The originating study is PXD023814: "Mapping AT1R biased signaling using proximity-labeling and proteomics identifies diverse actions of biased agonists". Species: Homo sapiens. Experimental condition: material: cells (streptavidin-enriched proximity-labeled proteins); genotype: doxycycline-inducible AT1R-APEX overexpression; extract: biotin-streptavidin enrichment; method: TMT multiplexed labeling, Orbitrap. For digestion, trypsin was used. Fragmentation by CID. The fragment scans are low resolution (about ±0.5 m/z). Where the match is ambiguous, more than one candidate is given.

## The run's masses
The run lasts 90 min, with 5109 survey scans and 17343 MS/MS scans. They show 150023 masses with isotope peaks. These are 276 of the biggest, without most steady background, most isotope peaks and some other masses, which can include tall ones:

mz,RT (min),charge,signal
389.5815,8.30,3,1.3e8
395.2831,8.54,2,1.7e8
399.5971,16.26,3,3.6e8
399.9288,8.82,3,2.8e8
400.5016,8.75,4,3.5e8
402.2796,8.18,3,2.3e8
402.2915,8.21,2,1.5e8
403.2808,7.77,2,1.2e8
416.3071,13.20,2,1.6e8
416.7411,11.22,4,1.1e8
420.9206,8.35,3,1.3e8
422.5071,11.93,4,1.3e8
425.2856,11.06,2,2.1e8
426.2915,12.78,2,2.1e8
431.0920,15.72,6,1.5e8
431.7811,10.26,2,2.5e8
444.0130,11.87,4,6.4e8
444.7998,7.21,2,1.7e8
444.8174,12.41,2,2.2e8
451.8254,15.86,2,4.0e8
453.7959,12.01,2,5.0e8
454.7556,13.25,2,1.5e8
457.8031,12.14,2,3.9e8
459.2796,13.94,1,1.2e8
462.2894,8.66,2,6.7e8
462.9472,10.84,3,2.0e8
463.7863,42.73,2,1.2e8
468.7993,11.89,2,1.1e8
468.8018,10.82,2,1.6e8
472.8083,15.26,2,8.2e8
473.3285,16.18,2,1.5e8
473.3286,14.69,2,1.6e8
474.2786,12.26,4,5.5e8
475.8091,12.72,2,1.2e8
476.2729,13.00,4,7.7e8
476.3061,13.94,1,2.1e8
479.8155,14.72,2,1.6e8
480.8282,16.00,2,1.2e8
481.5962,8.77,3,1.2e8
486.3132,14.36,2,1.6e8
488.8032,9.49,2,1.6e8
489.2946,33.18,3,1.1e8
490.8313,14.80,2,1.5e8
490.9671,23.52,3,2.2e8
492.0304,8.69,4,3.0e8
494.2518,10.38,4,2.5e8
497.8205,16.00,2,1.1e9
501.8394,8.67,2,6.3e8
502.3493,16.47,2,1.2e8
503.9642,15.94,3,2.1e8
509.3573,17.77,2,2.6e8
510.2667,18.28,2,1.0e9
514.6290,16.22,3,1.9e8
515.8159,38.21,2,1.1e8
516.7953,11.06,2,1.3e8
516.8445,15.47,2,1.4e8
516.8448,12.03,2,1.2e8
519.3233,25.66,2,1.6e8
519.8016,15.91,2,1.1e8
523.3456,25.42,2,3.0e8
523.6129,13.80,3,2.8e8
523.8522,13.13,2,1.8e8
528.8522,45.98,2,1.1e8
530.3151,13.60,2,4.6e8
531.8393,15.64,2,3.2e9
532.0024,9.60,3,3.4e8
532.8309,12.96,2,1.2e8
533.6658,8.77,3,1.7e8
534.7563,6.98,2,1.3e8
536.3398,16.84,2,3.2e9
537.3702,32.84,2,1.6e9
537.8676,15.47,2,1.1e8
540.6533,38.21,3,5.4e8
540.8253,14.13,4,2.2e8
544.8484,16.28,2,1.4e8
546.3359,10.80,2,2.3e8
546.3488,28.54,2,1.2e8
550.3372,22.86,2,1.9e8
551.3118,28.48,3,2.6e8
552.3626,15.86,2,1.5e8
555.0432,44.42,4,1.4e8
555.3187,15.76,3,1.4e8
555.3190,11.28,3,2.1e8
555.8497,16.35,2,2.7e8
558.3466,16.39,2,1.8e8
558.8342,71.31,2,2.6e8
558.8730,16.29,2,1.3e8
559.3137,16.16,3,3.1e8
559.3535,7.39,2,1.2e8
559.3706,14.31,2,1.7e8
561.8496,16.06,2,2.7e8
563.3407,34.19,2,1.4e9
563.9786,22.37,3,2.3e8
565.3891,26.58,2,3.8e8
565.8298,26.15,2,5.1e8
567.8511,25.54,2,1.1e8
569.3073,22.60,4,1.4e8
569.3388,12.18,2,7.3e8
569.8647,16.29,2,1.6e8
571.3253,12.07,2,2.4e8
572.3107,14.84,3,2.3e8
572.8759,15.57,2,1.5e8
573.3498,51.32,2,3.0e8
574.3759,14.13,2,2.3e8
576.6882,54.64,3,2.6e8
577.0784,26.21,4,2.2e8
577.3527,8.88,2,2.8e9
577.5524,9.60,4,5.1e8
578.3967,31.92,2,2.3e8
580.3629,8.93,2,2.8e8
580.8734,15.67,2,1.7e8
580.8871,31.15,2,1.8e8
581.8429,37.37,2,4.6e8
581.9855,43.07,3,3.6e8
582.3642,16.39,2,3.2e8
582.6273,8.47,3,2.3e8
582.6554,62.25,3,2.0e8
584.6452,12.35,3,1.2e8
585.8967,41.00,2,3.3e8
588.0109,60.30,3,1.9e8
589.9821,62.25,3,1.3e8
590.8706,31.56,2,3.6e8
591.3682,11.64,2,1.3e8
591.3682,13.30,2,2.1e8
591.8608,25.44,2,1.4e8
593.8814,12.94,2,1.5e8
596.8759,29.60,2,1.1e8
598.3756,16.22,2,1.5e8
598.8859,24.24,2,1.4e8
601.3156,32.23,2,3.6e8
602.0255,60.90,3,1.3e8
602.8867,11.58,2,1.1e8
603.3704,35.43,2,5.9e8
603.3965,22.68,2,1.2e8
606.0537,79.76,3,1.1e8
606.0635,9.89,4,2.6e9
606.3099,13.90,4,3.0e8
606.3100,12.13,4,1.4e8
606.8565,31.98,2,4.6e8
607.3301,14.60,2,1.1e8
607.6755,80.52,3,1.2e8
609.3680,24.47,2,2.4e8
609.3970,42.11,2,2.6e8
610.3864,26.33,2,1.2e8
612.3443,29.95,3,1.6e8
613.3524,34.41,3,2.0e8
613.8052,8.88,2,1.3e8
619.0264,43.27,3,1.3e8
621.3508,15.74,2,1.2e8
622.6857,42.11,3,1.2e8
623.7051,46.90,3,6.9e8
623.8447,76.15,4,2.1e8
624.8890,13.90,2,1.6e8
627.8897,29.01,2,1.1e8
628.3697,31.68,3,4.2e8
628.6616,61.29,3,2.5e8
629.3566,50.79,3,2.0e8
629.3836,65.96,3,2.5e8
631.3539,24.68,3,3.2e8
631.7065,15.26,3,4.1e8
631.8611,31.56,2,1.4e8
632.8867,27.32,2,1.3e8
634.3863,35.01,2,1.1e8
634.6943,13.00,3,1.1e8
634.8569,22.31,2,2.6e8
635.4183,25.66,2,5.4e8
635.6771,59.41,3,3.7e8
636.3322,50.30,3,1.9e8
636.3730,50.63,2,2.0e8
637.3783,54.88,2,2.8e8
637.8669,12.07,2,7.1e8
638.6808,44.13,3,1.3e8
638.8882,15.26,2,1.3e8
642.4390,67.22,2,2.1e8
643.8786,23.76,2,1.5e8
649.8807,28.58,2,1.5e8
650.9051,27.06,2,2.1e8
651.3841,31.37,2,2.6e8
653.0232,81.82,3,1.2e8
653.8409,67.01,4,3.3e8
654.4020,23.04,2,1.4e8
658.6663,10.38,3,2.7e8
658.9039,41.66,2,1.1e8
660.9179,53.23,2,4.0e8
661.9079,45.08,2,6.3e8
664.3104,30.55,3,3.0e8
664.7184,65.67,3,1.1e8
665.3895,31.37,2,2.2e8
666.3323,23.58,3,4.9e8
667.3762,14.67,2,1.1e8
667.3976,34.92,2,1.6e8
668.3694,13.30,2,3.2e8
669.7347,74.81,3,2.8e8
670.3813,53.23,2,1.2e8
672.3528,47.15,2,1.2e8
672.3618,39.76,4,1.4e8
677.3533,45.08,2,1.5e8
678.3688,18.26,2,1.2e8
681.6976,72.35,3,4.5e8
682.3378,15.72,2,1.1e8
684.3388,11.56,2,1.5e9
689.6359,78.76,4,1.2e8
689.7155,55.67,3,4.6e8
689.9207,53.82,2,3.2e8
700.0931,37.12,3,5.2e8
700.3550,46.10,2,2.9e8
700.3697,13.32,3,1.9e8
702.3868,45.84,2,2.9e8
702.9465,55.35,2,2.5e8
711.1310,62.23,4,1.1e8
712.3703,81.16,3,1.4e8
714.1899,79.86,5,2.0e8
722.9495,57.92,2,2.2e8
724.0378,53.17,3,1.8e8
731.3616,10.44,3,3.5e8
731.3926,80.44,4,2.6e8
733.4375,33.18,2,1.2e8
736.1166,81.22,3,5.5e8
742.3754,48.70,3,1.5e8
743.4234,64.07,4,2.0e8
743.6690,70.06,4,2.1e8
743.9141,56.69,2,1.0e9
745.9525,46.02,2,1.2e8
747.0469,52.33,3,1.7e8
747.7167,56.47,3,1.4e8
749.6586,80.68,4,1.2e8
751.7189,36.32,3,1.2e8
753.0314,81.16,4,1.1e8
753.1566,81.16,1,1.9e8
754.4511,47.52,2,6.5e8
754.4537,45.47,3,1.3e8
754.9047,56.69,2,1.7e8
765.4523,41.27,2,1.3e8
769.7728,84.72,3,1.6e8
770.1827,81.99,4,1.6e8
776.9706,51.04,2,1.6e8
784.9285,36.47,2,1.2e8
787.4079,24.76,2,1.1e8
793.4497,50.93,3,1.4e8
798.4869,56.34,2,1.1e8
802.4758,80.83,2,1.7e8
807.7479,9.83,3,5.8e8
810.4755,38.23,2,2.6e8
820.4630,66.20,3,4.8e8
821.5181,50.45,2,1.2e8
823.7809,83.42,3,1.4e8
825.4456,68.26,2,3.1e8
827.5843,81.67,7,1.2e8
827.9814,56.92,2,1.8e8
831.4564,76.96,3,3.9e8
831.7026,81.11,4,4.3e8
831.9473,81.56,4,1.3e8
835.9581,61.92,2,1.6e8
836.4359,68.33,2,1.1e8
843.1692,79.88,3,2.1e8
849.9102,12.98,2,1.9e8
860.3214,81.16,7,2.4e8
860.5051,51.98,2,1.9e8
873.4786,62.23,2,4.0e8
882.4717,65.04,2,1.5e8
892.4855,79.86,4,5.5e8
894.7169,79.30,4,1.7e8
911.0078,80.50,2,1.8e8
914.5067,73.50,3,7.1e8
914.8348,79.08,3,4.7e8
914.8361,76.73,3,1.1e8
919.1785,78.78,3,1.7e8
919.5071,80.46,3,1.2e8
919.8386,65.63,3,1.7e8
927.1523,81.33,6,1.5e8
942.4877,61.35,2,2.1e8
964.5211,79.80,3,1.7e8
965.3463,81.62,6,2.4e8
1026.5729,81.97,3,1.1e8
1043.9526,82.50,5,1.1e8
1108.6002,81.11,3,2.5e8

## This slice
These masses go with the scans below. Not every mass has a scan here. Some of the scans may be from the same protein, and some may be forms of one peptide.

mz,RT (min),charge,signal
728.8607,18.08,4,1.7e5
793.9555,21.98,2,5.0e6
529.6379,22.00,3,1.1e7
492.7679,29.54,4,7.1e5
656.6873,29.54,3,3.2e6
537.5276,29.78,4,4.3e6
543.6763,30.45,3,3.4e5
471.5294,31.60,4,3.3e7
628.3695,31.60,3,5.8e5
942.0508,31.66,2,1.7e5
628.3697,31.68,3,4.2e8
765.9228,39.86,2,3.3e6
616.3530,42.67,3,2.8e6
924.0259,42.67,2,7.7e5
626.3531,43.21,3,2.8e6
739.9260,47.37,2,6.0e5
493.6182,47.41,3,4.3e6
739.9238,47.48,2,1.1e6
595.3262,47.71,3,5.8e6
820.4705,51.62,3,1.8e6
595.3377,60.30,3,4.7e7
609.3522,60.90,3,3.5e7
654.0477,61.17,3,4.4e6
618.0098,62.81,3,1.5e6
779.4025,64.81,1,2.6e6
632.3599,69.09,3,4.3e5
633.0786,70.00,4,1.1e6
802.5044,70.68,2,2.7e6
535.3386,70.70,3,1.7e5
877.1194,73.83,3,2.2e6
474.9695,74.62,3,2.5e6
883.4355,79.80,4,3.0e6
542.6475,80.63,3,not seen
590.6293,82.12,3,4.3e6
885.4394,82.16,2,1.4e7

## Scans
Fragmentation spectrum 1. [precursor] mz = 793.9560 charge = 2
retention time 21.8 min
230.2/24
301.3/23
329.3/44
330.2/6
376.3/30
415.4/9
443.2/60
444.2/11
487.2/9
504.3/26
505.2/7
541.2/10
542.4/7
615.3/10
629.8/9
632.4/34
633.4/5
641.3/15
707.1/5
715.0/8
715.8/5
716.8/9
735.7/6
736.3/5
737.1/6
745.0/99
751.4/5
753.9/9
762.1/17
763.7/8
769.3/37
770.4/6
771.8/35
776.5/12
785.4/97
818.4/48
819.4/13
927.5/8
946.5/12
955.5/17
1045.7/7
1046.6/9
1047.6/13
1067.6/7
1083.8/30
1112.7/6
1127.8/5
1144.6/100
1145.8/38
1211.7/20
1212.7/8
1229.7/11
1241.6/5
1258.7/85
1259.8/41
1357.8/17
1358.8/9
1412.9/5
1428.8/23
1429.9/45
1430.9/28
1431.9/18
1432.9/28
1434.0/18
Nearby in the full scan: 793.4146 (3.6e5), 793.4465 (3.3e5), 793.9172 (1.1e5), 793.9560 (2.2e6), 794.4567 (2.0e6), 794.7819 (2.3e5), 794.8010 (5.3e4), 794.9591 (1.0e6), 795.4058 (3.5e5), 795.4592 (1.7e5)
Peak annotations: 376.3 -> y1+ +K[TMT6plex]; 504.3 -> y2+ +Q; 632.4 -> y3+ +Q; 818.4 -> y4+ +W; 946.5 -> y5+ +Q; 1047.6 -> y6+ +T; 1144.6 -> y7+ +P; 1258.7 -> y8+ +N; 629.8 -> y8++; 329.3 -> b1+ +[TMT6plex]-V; 443.2 -> b2+ +N; 641.3 -> b4+ +PT; 769.3 -> b5+ +Q; 955.5 -> b6+ +W; 1083.8 -> b7+ +Q; 1211.7 -> b8+ +Q; 487.2 -> y2-NH3+; 615.3 -> y3-NH3+; 1241.6 -> y8-NH3+; 751.4 -> b5-H2O+; 301.3 -> a1+; 415.4 -> a2+; 927.5 -> a6+; 785.4 -> prec-H2O++; 444.2 -> b2+ 13C; 505.2 -> y2+ 13C; 633.4 -> y3+ 13C; 770.4 -> b5+ 13C; 819.4 -> y4+ 13C; 1145.8 -> y7+ 13C; 1212.7 -> b8+ 13C; 1259.8 -> y8+ 13C
Best candidate: [TMT6plex]-VNPTQWQQK[TMT6plex]
Posterior probability: 99%
Source protein: Discoidin, CUB and LCCL domain-containing protein 2 (DCBLD2, Q96PD2)

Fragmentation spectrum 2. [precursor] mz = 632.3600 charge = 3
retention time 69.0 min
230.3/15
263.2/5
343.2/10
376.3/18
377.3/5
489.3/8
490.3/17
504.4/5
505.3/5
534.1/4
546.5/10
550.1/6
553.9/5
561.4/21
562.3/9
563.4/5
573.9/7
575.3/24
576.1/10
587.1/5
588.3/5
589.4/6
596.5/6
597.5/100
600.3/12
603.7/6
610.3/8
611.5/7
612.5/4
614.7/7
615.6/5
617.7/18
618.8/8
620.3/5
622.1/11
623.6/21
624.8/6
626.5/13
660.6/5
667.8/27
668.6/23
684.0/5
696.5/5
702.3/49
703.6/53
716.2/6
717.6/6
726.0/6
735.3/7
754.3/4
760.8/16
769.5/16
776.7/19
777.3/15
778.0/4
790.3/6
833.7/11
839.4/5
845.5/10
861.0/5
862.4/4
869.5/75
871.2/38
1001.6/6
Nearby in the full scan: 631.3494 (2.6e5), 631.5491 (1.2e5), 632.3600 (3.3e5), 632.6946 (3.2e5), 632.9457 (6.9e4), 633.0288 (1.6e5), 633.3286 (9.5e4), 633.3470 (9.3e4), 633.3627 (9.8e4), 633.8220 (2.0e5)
Peak annotations: 376.3 -> y1+ +K[TMT6plex]; 561.4 -> y3+ +AN; 597.5 -> y9++; 776.7 -> y12++ +FPD; 343.2 -> b1+ +[TMT6plex]-L; 702.3 -> b4+ +FPD; 667.8 -> b10++; 760.8 -> b12++ +AN; 489.3 -> y7-H2O++; 490.3 -> y2+ or b2+; 703.6 -> y11++ or b11++; 626.5 -> prec-H2O+++; 377.3 -> y1+ 13C; 562.3 -> y3+ 13C
Best candidate: [TMT6plex]-LFPDTPLALDANK[TMT6plex] with a sodium ion in place of a proton (+21.982 Da) (unlocalised)
Posterior probability: 90%
Source protein: Interleukin enhancer-binding factor 3 (ILF3, Q12906)

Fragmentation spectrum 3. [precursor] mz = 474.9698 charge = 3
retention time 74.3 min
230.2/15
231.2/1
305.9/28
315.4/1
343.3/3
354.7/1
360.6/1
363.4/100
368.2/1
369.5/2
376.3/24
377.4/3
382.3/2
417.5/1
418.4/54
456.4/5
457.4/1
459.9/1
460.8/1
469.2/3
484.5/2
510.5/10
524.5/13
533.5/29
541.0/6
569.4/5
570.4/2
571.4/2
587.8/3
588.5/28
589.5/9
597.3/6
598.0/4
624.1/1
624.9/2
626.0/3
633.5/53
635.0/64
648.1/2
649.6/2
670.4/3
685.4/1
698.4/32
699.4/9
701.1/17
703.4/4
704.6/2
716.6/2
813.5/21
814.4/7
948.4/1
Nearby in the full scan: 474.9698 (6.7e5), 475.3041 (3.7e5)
Peak annotations: 376.3 -> y1+ +K[TMT6plex]; 588.5 -> y3+ +LV; 363.4 -> y4++ +D[Cation:Na]; 541.0 -> y7++ +LLE; 343.3 -> b1+ +[TMT6plex]-L; 456.4 -> b2+ +L; 569.4 -> b3+ +L; 698.4 -> b4+ +E; 418.4 -> b5++ +D[Cation:Na]; 524.5 -> b7++ +LV; 469.2 -> prec-H2O+++; 377.4 -> y1+ 13C; 570.4 -> b3+ 13C; 589.5 -> y3+ 13C; 699.4 -> b4+ 13C
Best candidate: [TMT6plex]-LLLEDLVK[TMT6plex] with a sodium ion in place of a proton (+21.982 Da); the site is not settled
Posterior probability: 90%
Source protein: Acetyl-CoA carboxylase 1 (ACACA, Q13085)

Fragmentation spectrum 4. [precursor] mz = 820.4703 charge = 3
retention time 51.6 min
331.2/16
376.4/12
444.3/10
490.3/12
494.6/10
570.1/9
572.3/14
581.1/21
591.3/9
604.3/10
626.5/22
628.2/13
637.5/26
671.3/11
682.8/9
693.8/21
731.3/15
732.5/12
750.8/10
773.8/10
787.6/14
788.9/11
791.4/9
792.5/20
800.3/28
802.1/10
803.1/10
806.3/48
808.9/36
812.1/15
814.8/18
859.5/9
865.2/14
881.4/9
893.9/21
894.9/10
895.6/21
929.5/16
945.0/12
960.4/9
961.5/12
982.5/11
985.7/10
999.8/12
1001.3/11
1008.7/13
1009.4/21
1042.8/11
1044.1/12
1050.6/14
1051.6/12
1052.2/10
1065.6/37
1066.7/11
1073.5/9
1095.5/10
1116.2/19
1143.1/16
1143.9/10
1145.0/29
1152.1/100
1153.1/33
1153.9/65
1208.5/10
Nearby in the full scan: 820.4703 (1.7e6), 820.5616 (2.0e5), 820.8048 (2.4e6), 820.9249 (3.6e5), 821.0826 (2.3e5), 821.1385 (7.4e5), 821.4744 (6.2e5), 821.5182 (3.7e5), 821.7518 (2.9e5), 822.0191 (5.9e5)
Peak annotations: nothing assigned
Best candidate: no confident match

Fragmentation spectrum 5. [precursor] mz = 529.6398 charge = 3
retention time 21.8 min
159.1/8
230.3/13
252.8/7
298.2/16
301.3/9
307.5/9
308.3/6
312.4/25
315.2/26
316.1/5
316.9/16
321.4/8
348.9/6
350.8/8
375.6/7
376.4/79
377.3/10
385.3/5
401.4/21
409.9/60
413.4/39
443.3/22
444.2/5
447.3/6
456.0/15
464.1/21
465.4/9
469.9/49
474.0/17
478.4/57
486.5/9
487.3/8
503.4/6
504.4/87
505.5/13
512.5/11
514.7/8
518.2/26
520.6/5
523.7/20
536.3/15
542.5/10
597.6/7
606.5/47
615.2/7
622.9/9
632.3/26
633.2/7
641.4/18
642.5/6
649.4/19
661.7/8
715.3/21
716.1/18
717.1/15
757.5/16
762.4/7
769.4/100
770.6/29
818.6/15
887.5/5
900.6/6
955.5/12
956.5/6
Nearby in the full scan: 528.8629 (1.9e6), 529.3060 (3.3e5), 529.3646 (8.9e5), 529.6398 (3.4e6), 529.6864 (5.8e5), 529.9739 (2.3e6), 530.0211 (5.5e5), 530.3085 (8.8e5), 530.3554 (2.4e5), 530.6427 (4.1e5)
The same neutral mass as scan 1, in a different charge state and at about the same time. Recurring here: scan 1's b2+, b4+, b5+, b6+, y1+, y2+, y3+ and y4+.
Peak annotations: 376.4 -> y1+ +K[TMT6plex]; 504.4 -> y2+ +Q; 252.8 -> y2++; 632.3 -> y3+ +Q; 316.9 -> y3++; 818.6 -> y4+ +W; 409.9 -> y4++; 474.0 -> y5++ +Q; 443.3 -> b2+ +[TMT6plex]-VN; 641.4 -> b4+ +PT; 321.4 -> b4++; 769.4 -> b5+ +Q; 385.3 -> b5++; 955.5 -> b6+ +W; 478.4 -> b6++; 542.5 -> b7++ +Q; 606.5 -> b8++ +Q; 312.4 -> b4-H2O++; 301.3 -> a1+; 523.7 -> prec-H2O+++; 159.1 -> imm(W); 377.3 -> y1+ 13C; 444.2 -> b2+ 13C; 505.5 -> y2+ 13C; 633.2 -> y3+ 13C; 642.5 -> b4+ 13C; 770.6 -> b5+ 13C; 956.5 -> b6+ 13C
Best candidate: [TMT6plex]-VNPTQWQQK[TMT6plex]
Posterior probability: 99%
Source protein: Discoidin, CUB and LCCL domain-containing protein 2 (DCBLD2, Q96PD2)

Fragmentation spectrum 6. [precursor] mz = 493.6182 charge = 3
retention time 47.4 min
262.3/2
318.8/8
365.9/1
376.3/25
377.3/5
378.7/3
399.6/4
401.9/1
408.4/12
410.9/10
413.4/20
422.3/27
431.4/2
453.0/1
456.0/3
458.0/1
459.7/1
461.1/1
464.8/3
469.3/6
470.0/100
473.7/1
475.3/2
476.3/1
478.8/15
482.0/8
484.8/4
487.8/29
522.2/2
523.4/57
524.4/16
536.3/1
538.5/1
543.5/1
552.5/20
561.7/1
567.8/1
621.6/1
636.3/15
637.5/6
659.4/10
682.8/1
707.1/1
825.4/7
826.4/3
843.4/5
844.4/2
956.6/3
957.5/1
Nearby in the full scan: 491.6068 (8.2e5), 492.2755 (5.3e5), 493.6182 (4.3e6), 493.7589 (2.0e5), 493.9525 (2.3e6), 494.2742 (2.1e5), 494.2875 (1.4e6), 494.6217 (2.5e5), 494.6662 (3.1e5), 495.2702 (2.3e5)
Peak annotations: 376.3 -> y1+ +K[TMT6plex]; 523.4 -> y2+ +F; 262.3 -> y2++; 636.3 -> y3+ +L; 318.8 -> y3++; 410.9 -> y5++ +PS; 659.4 -> b3+ +[TMT6plex]-EWN; 378.7 -> b4++ +P; 843.4 -> b5+ +S; 422.3 -> b5++; 956.6 -> b6+ +L; 478.8 -> b6++; 552.5 -> b7++ +F; 825.4 -> b5-H2O+; 413.4 -> b5-H2O++; 470.0 -> b6-H2O++; 487.8 -> prec-H2O+++; 377.3 -> y1+ 13C; 524.4 -> y2+ 13C; 637.5 -> y3+ 13C; 844.4 -> b5+ 13C; 957.5 -> b6+ 13C
Best candidate: [TMT6plex]-EWNPSLFK[TMT6plex]
Posterior probability: 95%
Source protein: Multidrug resistance-associated protein 1 (ABCC1, P33527)

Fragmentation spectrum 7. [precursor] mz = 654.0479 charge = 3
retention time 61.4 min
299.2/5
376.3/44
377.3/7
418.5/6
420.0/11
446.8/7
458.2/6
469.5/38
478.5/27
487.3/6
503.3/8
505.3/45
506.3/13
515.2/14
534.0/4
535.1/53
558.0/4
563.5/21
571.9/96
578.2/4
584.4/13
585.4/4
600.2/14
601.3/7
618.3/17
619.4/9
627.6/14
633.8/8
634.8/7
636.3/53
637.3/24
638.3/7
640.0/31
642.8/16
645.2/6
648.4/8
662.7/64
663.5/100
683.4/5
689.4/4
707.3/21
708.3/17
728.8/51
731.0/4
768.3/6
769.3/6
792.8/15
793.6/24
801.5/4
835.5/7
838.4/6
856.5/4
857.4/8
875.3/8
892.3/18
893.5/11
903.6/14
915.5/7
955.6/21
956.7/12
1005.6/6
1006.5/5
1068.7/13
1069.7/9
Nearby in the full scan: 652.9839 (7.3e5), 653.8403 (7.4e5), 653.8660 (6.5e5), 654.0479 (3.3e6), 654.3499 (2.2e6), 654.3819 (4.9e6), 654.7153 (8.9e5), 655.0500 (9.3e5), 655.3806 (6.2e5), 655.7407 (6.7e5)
Peak annotations: 376.3 -> y1+ +K[TMT6plex]; 505.3 -> y2+ +E; 636.3 -> y3+ +M; 707.3 -> y4+ +A; 835.5 -> y5+ +Q; 446.8 -> y6++ +G; 1005.6 -> y7+ +L; 503.3 -> y7++; 584.4 -> b3+ +[TMT6plex]-LLQ; 856.5 -> b7+; 955.6 -> b8+ +V; 478.5 -> b8++; 1068.7 -> b9+ +L; 535.1 -> b9++; 563.5 -> b10++ +G; 627.6 -> b11++ +Q; 662.7 -> b12++ +A; 728.8 -> b13++ +M; 792.8 -> b14++ +E; 487.3 -> y2-H2O+; 469.5 -> b8-H2O++; 618.3 -> y3-H2O+ or b11-H2O++; 377.3 -> y1+ 13C; 506.3 -> y2+ 13C; 585.4 -> b3+ 13C; 637.3 -> y3+ 13C; 956.7 -> b8+ 13C; 1069.7 -> b9+ 13C
Best candidate: [TMT6plex]-LLQAGGSVLGQAMEK[TMT6plex]
Posterior probability: 99%
Source protein: Lanosterol 14-alpha demethylase (CYP51A1, Q16850)

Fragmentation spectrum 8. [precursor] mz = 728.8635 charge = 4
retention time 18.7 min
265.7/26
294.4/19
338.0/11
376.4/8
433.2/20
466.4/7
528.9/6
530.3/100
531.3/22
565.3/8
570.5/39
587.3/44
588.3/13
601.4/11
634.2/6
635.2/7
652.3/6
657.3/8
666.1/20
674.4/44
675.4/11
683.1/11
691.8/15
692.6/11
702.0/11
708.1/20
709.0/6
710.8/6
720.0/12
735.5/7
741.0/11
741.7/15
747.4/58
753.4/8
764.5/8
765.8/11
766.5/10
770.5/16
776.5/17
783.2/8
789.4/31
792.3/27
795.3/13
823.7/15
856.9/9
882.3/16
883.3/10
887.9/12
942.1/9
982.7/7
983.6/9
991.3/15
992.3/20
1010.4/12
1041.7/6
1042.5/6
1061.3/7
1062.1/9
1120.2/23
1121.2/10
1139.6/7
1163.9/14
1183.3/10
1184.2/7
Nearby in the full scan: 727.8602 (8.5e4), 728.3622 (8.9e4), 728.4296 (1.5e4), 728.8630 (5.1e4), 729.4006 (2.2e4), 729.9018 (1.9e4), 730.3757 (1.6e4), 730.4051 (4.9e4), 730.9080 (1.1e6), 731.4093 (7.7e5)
Peak annotations: 433.2 -> y2+ +GK[TMT6plex]; 530.3 -> y3+ +P; 265.7 -> y3++; 587.3 -> y4+ +G; 674.4 -> y5+ +S; 601.4 -> y11++; 666.1 -> y12++ +E; 765.8 -> y14++ +AE; 887.9 -> y16++ +QD; 565.3 -> b3+ +[TMT6plex]-TYA; 652.3 -> b4+ +S; 753.4 -> b5+ +T; 882.3 -> b6+ +E; 1010.4 -> b7+ +Q; 1139.6 -> b8+ +E; 570.5 -> b8++; 792.3 -> b12++; 942.1 -> b15++ +ENG; 991.3 -> b16++ +V; 1120.2 -> b19++ +TGV; 735.5 -> b5-H2O+; 531.3 -> y3+ 13C; 588.3 -> y4+ 13C; 675.4 -> y5+ 13C; 883.3 -> b6+ 13C
Best candidate: [TMT6plex]-TYASTEQEQDAEENGVTGVSGPGK[TMT6plex]
Posterior probability: 90%
Source protein: Multidrug resistance-associated protein 1 (ABCC1, P33527)

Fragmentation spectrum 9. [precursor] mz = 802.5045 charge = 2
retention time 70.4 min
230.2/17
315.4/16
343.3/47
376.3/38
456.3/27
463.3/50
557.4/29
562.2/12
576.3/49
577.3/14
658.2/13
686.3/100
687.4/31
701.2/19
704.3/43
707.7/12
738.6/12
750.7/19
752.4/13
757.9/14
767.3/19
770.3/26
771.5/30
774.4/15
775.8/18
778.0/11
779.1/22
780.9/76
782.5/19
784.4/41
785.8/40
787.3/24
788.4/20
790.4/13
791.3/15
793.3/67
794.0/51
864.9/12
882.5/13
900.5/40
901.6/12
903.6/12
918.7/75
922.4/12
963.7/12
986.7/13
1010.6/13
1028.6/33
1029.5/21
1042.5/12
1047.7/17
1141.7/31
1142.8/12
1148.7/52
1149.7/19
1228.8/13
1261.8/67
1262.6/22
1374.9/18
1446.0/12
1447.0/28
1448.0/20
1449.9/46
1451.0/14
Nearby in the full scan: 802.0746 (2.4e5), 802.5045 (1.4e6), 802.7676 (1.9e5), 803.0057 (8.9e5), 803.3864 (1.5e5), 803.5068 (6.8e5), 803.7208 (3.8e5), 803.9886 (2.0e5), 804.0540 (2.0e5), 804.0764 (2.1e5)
Peak annotations: 376.3 -> y1+ +K[TMT6plex]; 463.3 -> y2+ +S; 576.3 -> y3+ +L; 704.3 -> y4+ +Q; 918.7 -> y6+ +LT; 1047.7 -> y7+ +E; 1148.7 -> y8+ +T; 1261.8 -> y9+ +L; 343.3 -> b1+ +[TMT6plex]-I; 456.3 -> b2+ +L; 557.4 -> b3+ +T; 686.3 -> b4+ +E; 900.5 -> b6+ +LT; 1028.6 -> b7+ +Q; 1141.7 -> b8+ +L; 1228.8 -> b9+ +S; 882.5 -> b6-H2O+; 1010.6 -> b7-H2O+; 315.4 -> a1+; 793.3 -> prec-H2O++; 577.3 -> y3+ 13C; 687.4 -> b4+ 13C; 901.6 -> b6+ 13C; 1029.5 -> b7+ 13C; 1142.8 -> b8+ 13C; 1149.7 -> y8+ 13C
Best candidate: [TMT6plex]-ILTELTQLSK[TMT6plex]
Posterior probability: 99%
Source protein: Acetyl-CoA carboxylase 1 (ACACA, Q13085)

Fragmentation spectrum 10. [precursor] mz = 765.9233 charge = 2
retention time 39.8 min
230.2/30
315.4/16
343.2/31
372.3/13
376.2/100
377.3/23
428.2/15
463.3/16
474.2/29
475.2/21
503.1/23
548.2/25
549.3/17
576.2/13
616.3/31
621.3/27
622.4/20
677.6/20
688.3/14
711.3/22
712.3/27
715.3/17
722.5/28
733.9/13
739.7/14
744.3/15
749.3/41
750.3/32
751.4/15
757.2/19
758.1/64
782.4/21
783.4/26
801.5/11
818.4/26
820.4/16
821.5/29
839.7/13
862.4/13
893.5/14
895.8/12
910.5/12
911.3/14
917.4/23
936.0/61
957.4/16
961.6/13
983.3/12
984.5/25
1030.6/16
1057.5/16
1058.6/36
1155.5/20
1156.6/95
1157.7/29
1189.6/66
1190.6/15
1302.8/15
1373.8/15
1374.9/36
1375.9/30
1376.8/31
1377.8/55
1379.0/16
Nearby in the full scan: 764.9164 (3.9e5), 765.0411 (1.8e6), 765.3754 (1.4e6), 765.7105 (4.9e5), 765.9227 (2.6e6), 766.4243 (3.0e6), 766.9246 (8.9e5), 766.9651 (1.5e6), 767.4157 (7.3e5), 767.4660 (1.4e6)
Peak annotations: 376.2 -> y1+ +K[TMT6plex]; 548.2 -> y3+ +GD; 711.3 -> y4+ +Y; 782.4 -> y5+ +A; 910.5 -> y6+ +Q; 1057.5 -> y7+ +F; 343.2 -> b1+ +[TMT6plex]-I; 474.2 -> b2+ +M; 621.3 -> b3+ +F; 749.3 -> b4+ +Q; 820.4 -> b5+ +A; 983.3 -> b6+ +Y; 1155.5 -> b8+ +GD; 377.3 -> y1+ 13C
Best candidate: [TMT6plex]-IMFQAYGDK[TMT6plex]
Posterior probability: 99%
Source protein: Acetyl-CoA carboxylase 1 (ACACA, Q13085)

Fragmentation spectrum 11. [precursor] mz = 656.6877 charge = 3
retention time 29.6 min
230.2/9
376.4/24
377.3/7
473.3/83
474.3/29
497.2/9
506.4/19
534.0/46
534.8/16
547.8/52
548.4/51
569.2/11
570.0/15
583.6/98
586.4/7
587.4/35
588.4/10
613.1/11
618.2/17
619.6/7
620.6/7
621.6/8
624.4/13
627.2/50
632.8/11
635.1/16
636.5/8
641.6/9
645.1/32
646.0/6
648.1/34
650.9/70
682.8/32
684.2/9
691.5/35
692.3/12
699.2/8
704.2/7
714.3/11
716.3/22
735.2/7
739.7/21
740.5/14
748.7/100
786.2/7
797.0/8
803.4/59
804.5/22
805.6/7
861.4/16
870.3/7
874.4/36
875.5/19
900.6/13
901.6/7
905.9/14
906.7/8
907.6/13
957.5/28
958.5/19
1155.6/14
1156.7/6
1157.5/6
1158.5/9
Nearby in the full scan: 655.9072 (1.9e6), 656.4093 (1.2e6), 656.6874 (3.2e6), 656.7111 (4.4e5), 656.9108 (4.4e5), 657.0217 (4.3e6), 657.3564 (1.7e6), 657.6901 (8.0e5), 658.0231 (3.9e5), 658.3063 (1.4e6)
Peak annotations: 376.4 -> y1+ +K[TMT6plex]; 473.3 -> y2+ +P; 587.4 -> y3+ +N; 716.3 -> y4+ +E; 803.4 -> y5+ +S; 874.4 -> y6+ +A; 506.4 -> y7++ +H; 586.4 -> b3+ +[TMT6plex]-AVW; 714.3 -> b5+ +AG; 957.5 -> b7+ +WG; 547.8 -> b8++ +H; 583.6 -> b9++ +A; 627.2 -> b10++ +S; 691.5 -> b11++ +E; 748.7 -> b12++ +N; 797.0 -> b13++ +P; 699.2 -> y4-NH3+; 497.2 -> y7-H2O++; 650.9 -> prec-H2O+++; 377.3 -> y1+ 13C; 474.3 -> y2+ 13C; 588.4 -> y3+ 13C; 804.5 -> y5+ 13C; 875.5 -> y6+ 13C; 958.5 -> b7+ 13C
Best candidate: [TMT6plex]-AVWAGWGHASENPK[TMT6plex]
Posterior probability: 99%
Source protein: Acetyl-CoA carboxylase 1 (ACACA, Q13085) (or a close relative)

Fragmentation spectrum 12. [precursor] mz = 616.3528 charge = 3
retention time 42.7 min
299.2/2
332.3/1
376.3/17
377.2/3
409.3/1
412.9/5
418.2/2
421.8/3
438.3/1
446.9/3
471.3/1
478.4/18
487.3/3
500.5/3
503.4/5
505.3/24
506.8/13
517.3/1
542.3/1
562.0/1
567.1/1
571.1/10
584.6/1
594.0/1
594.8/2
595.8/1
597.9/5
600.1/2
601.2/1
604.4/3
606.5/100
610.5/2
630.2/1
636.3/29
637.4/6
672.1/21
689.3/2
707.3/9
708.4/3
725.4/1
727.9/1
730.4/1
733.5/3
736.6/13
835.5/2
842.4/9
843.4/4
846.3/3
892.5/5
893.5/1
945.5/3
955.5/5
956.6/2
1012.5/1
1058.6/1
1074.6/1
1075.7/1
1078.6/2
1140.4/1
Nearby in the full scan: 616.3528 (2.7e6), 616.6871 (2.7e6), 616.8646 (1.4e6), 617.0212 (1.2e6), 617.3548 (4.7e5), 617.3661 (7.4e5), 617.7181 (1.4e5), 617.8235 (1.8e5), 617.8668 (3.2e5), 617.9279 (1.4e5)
Relative to scan 7, this peptide measures about 113.09 Da lighter. The peaks in common include scan 7's y1+, y2+, y3+, y4+, y6++ and y7++. Moved by the same mass, divided by the ion's charge: scan 7's b8+ to 842.4 (b7+ here), b8++ to 421.8 (b7++ here), b9+ to 955.5 (b8+ here), b9++ to 478.4 (b8++ here), b10++ to 506.8 (b9++ here).
Peak annotations: 376.3 -> y1+ +K[TMT6plex]; 505.3 -> y2+ +E; 636.3 -> y3+ +M; 707.3 -> y4+ +A; 892.5 -> y6+ +GQ; 446.9 -> y6++; 503.4 -> y7++ +L; 842.4 -> b7+; 421.8 -> b7++; 955.5 -> b8+ +L; 478.4 -> b8++; 506.8 -> b9++ +G; 571.1 -> b10++ +Q; 606.5 -> b11++ +A; 672.1 -> b12++ +M; 736.6 -> b13++ +E; 487.3 -> y2-H2O+; 412.9 -> b7-H2O++; 377.2 -> y1+ 13C; 637.4 -> y3+ 13C; 708.4 -> y4+ 13C; 843.4 -> b7+ 13C; 893.5 -> y6+ 13C; 956.6 -> b8+ 13C
Best candidate: [TMT6plex]-LQAGGSVLGQAMEK[TMT6plex]
Posterior probability: 99%
Source protein: Lanosterol 14-alpha demethylase (CYP51A1, Q16850)

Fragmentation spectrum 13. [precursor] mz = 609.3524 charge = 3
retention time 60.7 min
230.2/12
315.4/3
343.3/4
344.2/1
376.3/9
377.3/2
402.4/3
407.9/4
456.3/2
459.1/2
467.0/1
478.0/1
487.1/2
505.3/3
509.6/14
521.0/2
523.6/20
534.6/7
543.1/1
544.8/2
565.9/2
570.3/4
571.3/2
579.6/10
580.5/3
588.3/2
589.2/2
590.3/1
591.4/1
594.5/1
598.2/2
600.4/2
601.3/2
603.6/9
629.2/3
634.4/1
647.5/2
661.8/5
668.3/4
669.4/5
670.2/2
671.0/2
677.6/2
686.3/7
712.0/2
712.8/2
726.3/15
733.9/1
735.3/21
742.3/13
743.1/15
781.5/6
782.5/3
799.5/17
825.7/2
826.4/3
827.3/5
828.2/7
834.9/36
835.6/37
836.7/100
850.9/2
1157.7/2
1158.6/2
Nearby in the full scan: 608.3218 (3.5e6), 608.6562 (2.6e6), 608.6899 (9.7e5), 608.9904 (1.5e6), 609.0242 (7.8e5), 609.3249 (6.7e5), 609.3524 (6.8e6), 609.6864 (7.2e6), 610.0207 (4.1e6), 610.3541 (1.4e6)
Peak annotations: 376.3 -> y1+ +K[TMT6plex]; 505.3 -> y2+ +E; 668.3 -> y3+ +Y; 781.5 -> y4+ +L; 579.6 -> y7++ +PQE[Cation:Na]; 742.3 -> y10++ +LNV; 343.3 -> b1+ +[TMT6plex]-I; 570.3 -> b3+ +LN; 669.4 -> b4+ +V; 523.6 -> b7++ +PQE[Cation:Na]; 1158.6 -> b8+ +L; 726.3 -> b10++ +YE; 315.4 -> a1+; 603.6 -> prec-H2O+++; 377.3 -> y1+ 13C; 571.3 -> b3+ 13C; 670.2 -> b4+ 13C; 782.5 -> y4+ 13C
Best candidate: [TMT6plex]-ILNVPQELYEK[TMT6plex] with a sodium ion in place of a proton (+21.982 Da); the site is not settled
Posterior probability: 90%
Source protein: Acetyl-CoA carboxylase 1 (ACACA, Q13085)

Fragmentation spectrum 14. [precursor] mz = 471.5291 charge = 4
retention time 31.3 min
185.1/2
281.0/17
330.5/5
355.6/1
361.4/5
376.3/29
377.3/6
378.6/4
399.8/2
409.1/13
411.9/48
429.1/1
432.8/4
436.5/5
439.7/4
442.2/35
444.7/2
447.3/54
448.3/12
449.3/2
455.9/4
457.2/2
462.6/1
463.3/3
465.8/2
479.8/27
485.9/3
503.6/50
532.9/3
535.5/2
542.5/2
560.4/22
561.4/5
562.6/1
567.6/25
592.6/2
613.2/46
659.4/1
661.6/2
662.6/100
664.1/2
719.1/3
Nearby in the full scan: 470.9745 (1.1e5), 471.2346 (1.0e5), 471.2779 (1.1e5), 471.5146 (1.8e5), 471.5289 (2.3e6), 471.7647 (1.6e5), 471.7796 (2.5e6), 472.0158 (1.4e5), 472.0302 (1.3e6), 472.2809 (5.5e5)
Peak annotations: 376.3 -> y1+ +K[TMT6plex]; 447.3 -> y2+ +A; 560.4 -> y3+ +L; 281.0 -> y3++; 455.9 -> b7++; 532.9 -> b9++ +PG; 613.2 -> b10++ +C[Carbamidomethyl]; 662.6 -> b11++ +V; 719.1 -> b12++ +L; 377.3 -> y1+ 13C; 448.3 -> y2+ 13C; 561.4 -> y3+ 13C
Best candidate: [TMT6plex]-RPGAALDPGC[Carbamidomethyl]VLAK[TMT6plex]
Posterior probability: 90%
Source protein: Acetyl-CoA carboxylase 1 (ACACA, Q13085)

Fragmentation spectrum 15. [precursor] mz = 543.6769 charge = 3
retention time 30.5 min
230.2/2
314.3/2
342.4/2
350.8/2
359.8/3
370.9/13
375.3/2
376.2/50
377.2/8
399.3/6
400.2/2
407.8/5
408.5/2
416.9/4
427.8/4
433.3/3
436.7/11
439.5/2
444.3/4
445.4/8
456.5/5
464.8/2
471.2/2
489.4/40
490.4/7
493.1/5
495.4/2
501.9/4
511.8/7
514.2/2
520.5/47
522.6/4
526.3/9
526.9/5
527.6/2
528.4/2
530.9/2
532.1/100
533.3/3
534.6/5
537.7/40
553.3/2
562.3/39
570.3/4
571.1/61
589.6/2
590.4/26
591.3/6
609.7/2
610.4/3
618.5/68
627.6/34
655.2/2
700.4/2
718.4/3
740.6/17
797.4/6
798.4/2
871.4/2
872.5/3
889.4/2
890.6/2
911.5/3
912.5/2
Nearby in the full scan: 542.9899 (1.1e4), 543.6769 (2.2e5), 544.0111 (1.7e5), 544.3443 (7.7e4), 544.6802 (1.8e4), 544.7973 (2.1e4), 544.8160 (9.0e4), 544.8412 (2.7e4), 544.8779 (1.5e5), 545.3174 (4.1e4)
Peak annotations: 376.2 -> y1+ +K[TMT6plex]; 489.4 -> y2+ +L; 590.4 -> y3+ +T; 718.4 -> y4+ +Q; 416.9 -> y5++ +N; 445.4 -> y6++ +G; 501.9 -> y7++ +I; 528.4 -> b3+ +[TMT6plex]-AVQ; 740.6 -> b5+ +VI; 370.9 -> b5++; 797.4 -> b6+ +G; 399.3 -> b6++; 911.5 -> b7+ +N; 520.5 -> b8++ +Q; 571.1 -> b9++ +T; 610.4 -> b4-NH3+; 618.5 -> b10-H2O++; 436.7 -> y6-H2O++ or y6-NH3++; 627.6 -> b10++ or b4+; 537.7 -> prec-H2O+++; 377.2 -> y1+ 13C; 490.4 -> y2+ 13C; 591.3 -> y3+ 13C; 798.4 -> b6+ 13C; 912.5 -> b7+ 13C
Best candidate: [TMT6plex]-AVQVIGNQTLK[TMT6plex]
Posterior probability: 99%
Source protein: Terminal uridylyltransferase 4 (TUT4, Q5TAX3)

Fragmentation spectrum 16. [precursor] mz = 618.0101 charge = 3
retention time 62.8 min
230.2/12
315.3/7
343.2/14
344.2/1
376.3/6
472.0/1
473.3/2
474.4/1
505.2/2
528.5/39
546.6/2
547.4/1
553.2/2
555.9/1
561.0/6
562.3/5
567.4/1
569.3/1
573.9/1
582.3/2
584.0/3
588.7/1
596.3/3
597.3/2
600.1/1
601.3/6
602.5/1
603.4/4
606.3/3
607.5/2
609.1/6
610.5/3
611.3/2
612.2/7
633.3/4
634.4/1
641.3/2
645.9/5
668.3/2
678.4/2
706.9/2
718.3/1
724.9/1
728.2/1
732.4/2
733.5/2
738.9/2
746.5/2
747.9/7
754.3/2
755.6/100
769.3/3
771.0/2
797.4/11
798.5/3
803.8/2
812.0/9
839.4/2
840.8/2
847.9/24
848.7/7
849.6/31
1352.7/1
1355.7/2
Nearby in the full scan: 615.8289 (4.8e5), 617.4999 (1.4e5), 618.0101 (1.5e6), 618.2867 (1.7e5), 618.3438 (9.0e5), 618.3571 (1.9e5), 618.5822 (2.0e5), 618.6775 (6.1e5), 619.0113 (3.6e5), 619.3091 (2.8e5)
Peak annotations: nothing assigned
Best candidate: not identified

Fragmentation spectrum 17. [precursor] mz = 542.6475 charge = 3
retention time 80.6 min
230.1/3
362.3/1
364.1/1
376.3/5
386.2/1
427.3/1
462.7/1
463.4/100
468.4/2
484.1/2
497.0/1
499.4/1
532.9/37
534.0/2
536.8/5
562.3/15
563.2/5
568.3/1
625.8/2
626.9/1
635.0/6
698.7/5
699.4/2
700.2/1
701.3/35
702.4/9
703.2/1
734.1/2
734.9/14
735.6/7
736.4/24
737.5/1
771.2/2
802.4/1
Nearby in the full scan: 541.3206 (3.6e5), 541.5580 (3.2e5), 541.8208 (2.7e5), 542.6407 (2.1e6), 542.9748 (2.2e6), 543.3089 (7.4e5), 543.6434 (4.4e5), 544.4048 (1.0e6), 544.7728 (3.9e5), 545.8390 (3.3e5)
Peak annotations: 376.3 -> y1+ +K[TMT6plex]; 562.3 -> y2+ +W; 463.4 -> y5++ +ILD[Cation:Na]; 701.3 -> b5+; 532.9 -> b8++ +ILD[Cation:Na]; 536.8 -> prec-H2O+++; 563.2 -> y2+ 13C; 702.4 -> b5+ 13C
Best candidate: [TMT6plex]-GVISDILDWK[TMT6plex] plus a sodium ion in place of a proton (+21.982 Da), site not determined
Posterior probability: 90%
Source protein: Acetyl-CoA carboxylase 1 (ACACA, Q13085)

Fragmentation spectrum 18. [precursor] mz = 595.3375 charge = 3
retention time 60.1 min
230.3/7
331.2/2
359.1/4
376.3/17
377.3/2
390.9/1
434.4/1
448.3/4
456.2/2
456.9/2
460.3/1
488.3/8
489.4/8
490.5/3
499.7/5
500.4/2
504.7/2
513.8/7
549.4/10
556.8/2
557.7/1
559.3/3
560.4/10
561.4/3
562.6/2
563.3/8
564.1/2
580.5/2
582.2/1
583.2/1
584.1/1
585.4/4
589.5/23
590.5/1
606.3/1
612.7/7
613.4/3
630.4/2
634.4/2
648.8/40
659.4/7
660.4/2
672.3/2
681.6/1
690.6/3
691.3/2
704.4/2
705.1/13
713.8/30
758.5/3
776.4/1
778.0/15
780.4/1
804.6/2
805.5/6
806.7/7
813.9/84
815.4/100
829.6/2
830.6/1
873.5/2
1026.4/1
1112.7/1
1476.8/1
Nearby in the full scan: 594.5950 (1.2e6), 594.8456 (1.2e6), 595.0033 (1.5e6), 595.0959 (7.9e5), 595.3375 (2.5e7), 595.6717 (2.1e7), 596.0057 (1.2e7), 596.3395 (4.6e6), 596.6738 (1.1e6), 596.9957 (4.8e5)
Peak annotations: nothing assigned
Best candidate: unidentified

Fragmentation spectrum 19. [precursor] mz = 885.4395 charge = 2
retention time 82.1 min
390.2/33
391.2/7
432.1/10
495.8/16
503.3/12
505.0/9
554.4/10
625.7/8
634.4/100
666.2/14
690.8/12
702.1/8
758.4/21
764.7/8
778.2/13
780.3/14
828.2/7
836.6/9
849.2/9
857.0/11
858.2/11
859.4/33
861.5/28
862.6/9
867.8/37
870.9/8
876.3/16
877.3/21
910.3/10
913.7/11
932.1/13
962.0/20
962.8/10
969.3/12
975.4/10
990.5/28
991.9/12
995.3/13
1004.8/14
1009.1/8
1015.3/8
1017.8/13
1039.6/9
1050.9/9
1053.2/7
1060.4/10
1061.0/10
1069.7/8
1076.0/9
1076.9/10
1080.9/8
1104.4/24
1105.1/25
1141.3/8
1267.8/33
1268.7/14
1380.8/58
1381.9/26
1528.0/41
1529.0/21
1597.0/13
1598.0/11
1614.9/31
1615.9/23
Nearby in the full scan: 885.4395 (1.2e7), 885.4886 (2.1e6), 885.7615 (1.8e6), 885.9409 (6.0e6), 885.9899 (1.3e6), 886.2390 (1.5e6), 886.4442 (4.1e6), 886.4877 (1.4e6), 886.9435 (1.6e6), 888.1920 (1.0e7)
Peak annotations: 390.2 -> y3+ +FSH; 503.3 -> y4+ +I; 666.2 -> y5+ +Y; 780.3 -> y6+ +N; 432.1 -> b2+ +[TMT6plex]-SD; 778.2 -> b5+ +MNT; 877.3 -> b6+ +V; 990.5 -> b7+ +L; 1104.4 -> b8+ +N; 1267.8 -> b9+ +Y; 1380.8 -> b10+ +I; 1528.0 -> b11+ +F; 1614.9 -> b12+ +S; 975.4 -> y8-NH3+; 859.4 -> b6-H2O+; 391.2 -> y3+ 13C; 1268.7 -> b9+ 13C; 1381.9 -> b10+ 13C; 1529.0 -> b11+ 13C; 1615.9 -> b12+ 13C
Best candidate: [TMT6plex]-SDMNTVLNYIFSH
Posterior probability: 99%
Source protein: Acetyl-CoA carboxylase 1 (ACACA, Q13085)

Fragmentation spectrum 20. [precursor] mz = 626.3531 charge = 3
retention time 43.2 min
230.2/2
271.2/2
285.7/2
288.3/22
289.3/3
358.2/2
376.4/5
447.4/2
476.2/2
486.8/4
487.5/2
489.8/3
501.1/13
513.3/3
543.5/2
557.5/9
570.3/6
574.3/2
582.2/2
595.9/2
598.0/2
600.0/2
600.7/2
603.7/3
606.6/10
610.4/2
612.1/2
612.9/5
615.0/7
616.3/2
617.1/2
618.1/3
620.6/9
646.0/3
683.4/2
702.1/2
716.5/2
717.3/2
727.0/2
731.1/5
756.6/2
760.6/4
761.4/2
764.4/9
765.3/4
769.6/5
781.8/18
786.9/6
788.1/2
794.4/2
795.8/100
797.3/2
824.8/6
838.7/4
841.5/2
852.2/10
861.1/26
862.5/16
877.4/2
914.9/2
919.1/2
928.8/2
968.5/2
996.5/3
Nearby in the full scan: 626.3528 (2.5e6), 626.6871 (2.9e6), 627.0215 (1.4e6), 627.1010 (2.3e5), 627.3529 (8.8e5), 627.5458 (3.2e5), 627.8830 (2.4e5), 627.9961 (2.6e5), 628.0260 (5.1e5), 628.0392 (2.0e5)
Peak annotations: nothing assigned
Best candidate: no peptide assigned

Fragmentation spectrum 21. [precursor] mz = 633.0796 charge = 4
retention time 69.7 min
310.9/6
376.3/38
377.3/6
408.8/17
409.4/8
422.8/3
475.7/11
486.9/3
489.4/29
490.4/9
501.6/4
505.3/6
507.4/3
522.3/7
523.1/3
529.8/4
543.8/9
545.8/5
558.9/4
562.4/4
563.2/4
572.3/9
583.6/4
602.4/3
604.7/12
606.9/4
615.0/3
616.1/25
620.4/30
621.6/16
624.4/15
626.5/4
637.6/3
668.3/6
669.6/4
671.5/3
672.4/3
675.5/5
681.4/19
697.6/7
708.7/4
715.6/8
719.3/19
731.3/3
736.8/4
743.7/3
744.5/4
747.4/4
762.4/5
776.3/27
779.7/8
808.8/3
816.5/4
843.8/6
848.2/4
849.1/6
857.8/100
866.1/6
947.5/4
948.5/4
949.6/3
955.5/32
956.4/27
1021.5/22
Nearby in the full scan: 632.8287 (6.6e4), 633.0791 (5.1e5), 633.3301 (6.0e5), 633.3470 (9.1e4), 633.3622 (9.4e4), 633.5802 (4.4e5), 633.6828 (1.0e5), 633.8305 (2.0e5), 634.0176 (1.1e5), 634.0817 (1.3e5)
Peak annotations: nothing assigned
Best candidate: none found

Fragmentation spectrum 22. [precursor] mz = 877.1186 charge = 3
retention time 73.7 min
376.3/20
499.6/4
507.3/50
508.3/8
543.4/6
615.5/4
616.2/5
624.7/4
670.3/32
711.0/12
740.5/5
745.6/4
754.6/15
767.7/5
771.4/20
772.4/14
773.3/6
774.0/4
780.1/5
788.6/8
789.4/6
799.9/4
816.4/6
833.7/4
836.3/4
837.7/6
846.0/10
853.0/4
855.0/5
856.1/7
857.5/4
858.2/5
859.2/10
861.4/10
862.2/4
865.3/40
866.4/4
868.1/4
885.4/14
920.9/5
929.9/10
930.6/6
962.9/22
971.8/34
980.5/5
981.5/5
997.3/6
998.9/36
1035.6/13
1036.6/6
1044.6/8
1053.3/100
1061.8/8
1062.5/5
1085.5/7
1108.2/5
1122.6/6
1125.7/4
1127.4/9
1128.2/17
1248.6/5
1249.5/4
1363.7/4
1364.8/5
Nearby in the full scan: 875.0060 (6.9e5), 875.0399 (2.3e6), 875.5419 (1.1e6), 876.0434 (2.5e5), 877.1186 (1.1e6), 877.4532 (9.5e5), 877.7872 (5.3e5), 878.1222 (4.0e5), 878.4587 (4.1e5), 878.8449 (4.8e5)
Peak annotations: 376.3 -> y1+ +K[TMT6plex]; 507.3 -> y2+ +M; 670.3 -> y3+ +Y; 771.4 -> y4+ +T; 1035.6 -> y6+ +YT; 1122.6 -> y7+ +S; 816.4 -> y12++; 885.4 -> b7+; 1085.5 -> b9+ +LS; 1363.7 -> b11+ +YD; 711.0 -> b12++ +G; 754.6 -> b13++ +S; 1061.8 -> b18++; 1127.4 -> b19++ +M; 971.8 -> b17-H2O++; 1053.3 -> b18-H2O++; 857.5 -> a7+; 929.9 -> b16++ or y14++; 508.3 -> y2+ 13C; 1036.6 -> y6+ 13C
Best candidate: [TMT6plex]-LSDGGLLLSYDGSSYTTYMK[TMT6plex]
Posterior probability: 99%
Source protein: Acetyl-CoA carboxylase 1 (ACACA, Q13085)

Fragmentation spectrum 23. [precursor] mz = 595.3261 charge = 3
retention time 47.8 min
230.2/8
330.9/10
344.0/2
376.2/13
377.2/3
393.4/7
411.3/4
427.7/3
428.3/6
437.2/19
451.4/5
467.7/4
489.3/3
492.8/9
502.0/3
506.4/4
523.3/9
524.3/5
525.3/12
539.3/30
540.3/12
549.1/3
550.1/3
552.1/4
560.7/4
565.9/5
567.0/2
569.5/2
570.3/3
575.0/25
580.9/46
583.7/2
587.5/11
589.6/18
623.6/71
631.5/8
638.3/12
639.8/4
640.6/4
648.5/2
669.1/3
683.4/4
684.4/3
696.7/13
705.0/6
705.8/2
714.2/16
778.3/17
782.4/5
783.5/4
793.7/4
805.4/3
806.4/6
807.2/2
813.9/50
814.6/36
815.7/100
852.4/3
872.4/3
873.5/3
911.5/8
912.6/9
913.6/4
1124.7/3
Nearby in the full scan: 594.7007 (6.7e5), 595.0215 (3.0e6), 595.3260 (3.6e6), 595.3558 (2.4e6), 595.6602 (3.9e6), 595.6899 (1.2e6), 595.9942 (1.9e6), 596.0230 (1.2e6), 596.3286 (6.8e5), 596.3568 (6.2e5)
Peak annotations: 376.2 -> y1+ +K[TMT6plex]; 539.3 -> y2+ +Y; 451.4 -> y5++ +PQD[Cation:Na]; 502.0 -> y6++ +T; 639.8 -> y8++ +YL; 696.7 -> y9++ +L; 393.4 -> b1+ +[TMT6plex]-Y; 506.4 -> b2+ +L; 782.4 -> b4+ +YL; 623.6 -> b8++; 705.0 -> b9++ +Y; 492.8 -> y6-H2O++; 589.6 -> prec-H2O+++; 377.2 -> y1+ 13C; 540.3 -> y2+ 13C
Best candidate: [TMT6plex]-YLYLTPQDYK[TMT6plex] plus a sodium ion in place of a proton (+21.982 Da), site not determined
Posterior probability: 40%
Source protein: Acetyl-CoA carboxylase 1 (ACACA, Q13085), if the peptide is right

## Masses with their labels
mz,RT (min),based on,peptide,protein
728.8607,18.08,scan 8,[TMT6plex]-TYASTEQEQDAEENGVTGVSGPGK[TMT6plex],ABCC1
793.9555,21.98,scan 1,[TMT6plex]-VNPTQWQQK[TMT6plex],DCBLD2
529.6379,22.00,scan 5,[TMT6plex]-VNPTQWQQK[TMT6plex],DCBLD2
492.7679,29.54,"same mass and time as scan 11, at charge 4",[TMT6plex]-AVWAGWGHASENPK[TMT6plex],ACACA (or a close relative)
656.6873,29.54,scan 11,[TMT6plex]-AVWAGWGHASENPK[TMT6plex],ACACA (or a close relative)
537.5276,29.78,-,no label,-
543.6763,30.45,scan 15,[TMT6plex]-AVQVIGNQTLK[TMT6plex],TUT4
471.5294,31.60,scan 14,[TMT6plex]-RPGAALDPGC[Carbamidomethyl]VLAK[TMT6plex],ACACA
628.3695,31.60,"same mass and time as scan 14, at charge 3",[TMT6plex]-RPGAALDPGC[Carbamidomethyl]VLAK[TMT6plex],ACACA
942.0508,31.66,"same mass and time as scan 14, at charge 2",[TMT6plex]-RPGAALDPGC[Carbamidomethyl]VLAK[TMT6plex],ACACA
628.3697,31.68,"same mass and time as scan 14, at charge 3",[TMT6plex]-RPGAALDPGC[Carbamidomethyl]VLAK[TMT6plex],ACACA
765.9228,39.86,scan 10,[TMT6plex]-IMFQAYGDK[TMT6plex],ACACA
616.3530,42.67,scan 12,[TMT6plex]-LQAGGSVLGQAMEK[TMT6plex],CYP51A1
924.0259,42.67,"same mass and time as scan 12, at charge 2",[TMT6plex]-LQAGGSVLGQAMEK[TMT6plex],CYP51A1
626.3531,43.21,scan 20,no label,-
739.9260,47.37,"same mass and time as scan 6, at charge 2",[TMT6plex]-EWNPSLFK[TMT6plex],ABCC1
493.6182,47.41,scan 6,[TMT6plex]-EWNPSLFK[TMT6plex],ABCC1
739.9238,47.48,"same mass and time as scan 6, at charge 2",[TMT6plex]-EWNPSLFK[TMT6plex],ABCC1
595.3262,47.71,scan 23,"[TMT6plex]-YLYLTPQDYK[TMT6plex] plus a sodium ion in place of a proton (+21.982 Da), site not determined (only a guess)","ACACA, if the peptide is right"
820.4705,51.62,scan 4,no label,-
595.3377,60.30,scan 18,no label,-
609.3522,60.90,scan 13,[TMT6plex]-ILNVPQELYEK[TMT6plex] with a sodium ion in place of a proton (+21.982 Da); the site is not settled,ACACA
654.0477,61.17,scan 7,[TMT6plex]-LLQAGGSVLGQAMEK[TMT6plex],CYP51A1
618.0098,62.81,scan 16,no label,-
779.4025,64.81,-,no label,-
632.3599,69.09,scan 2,[TMT6plex]-LFPDTPLALDANK[TMT6plex] with a sodium ion in place of a proton (+21.982 Da); the site is not settled,ILF3
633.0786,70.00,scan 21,no label,-
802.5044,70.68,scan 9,[TMT6plex]-ILTELTQLSK[TMT6plex],ACACA
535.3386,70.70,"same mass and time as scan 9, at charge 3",[TMT6plex]-ILTELTQLSK[TMT6plex],ACACA
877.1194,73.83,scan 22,[TMT6plex]-LSDGGLLLSYDGSSYTTYMK[TMT6plex],ACACA
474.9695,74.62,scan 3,"[TMT6plex]-LLLEDLVK[TMT6plex], carrying a sodium ion in place of a proton (+21.982 Da) at an undetermined site",ACACA
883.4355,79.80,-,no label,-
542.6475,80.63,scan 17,"[TMT6plex]-GVISDILDWK[TMT6plex], carrying a sodium ion in place of a proton (+21.982 Da) at an undetermined site",ACACA
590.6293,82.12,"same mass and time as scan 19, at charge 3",[TMT6plex]-SDMNTVLNYIFSH,ACACA
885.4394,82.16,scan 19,[TMT6plex]-SDMNTVLNYIFSH,ACACA

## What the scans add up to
- Scans 3, 9, 10, 11, 13, 14, 17, 19 and 22: 9 peptides of Acetyl-CoA carboxylase 1 (ACACA, Q13085). These scans cover residues 204-217, 278-288, 709-728, 804-817, 1019-1031, 1062-1071, 1556-1564, 2200-2209 and 2222-2229 of its 2346 residues. 1 of the peptides could also come from a close relative. Scan 23 may belong here too.
- Scans 6 and 8: 2 peptides of Multidrug resistance-associated protein 1 (ABCC1, P33527). These scans cover residues 308-315 and 868-891 of its 1531 residues.
- Scans 7 and 12: 2 peptides of Lanosterol 14-alpha demethylase (CYP51A1, Q16850). These scans cover residues 12-26 of its 509 residues.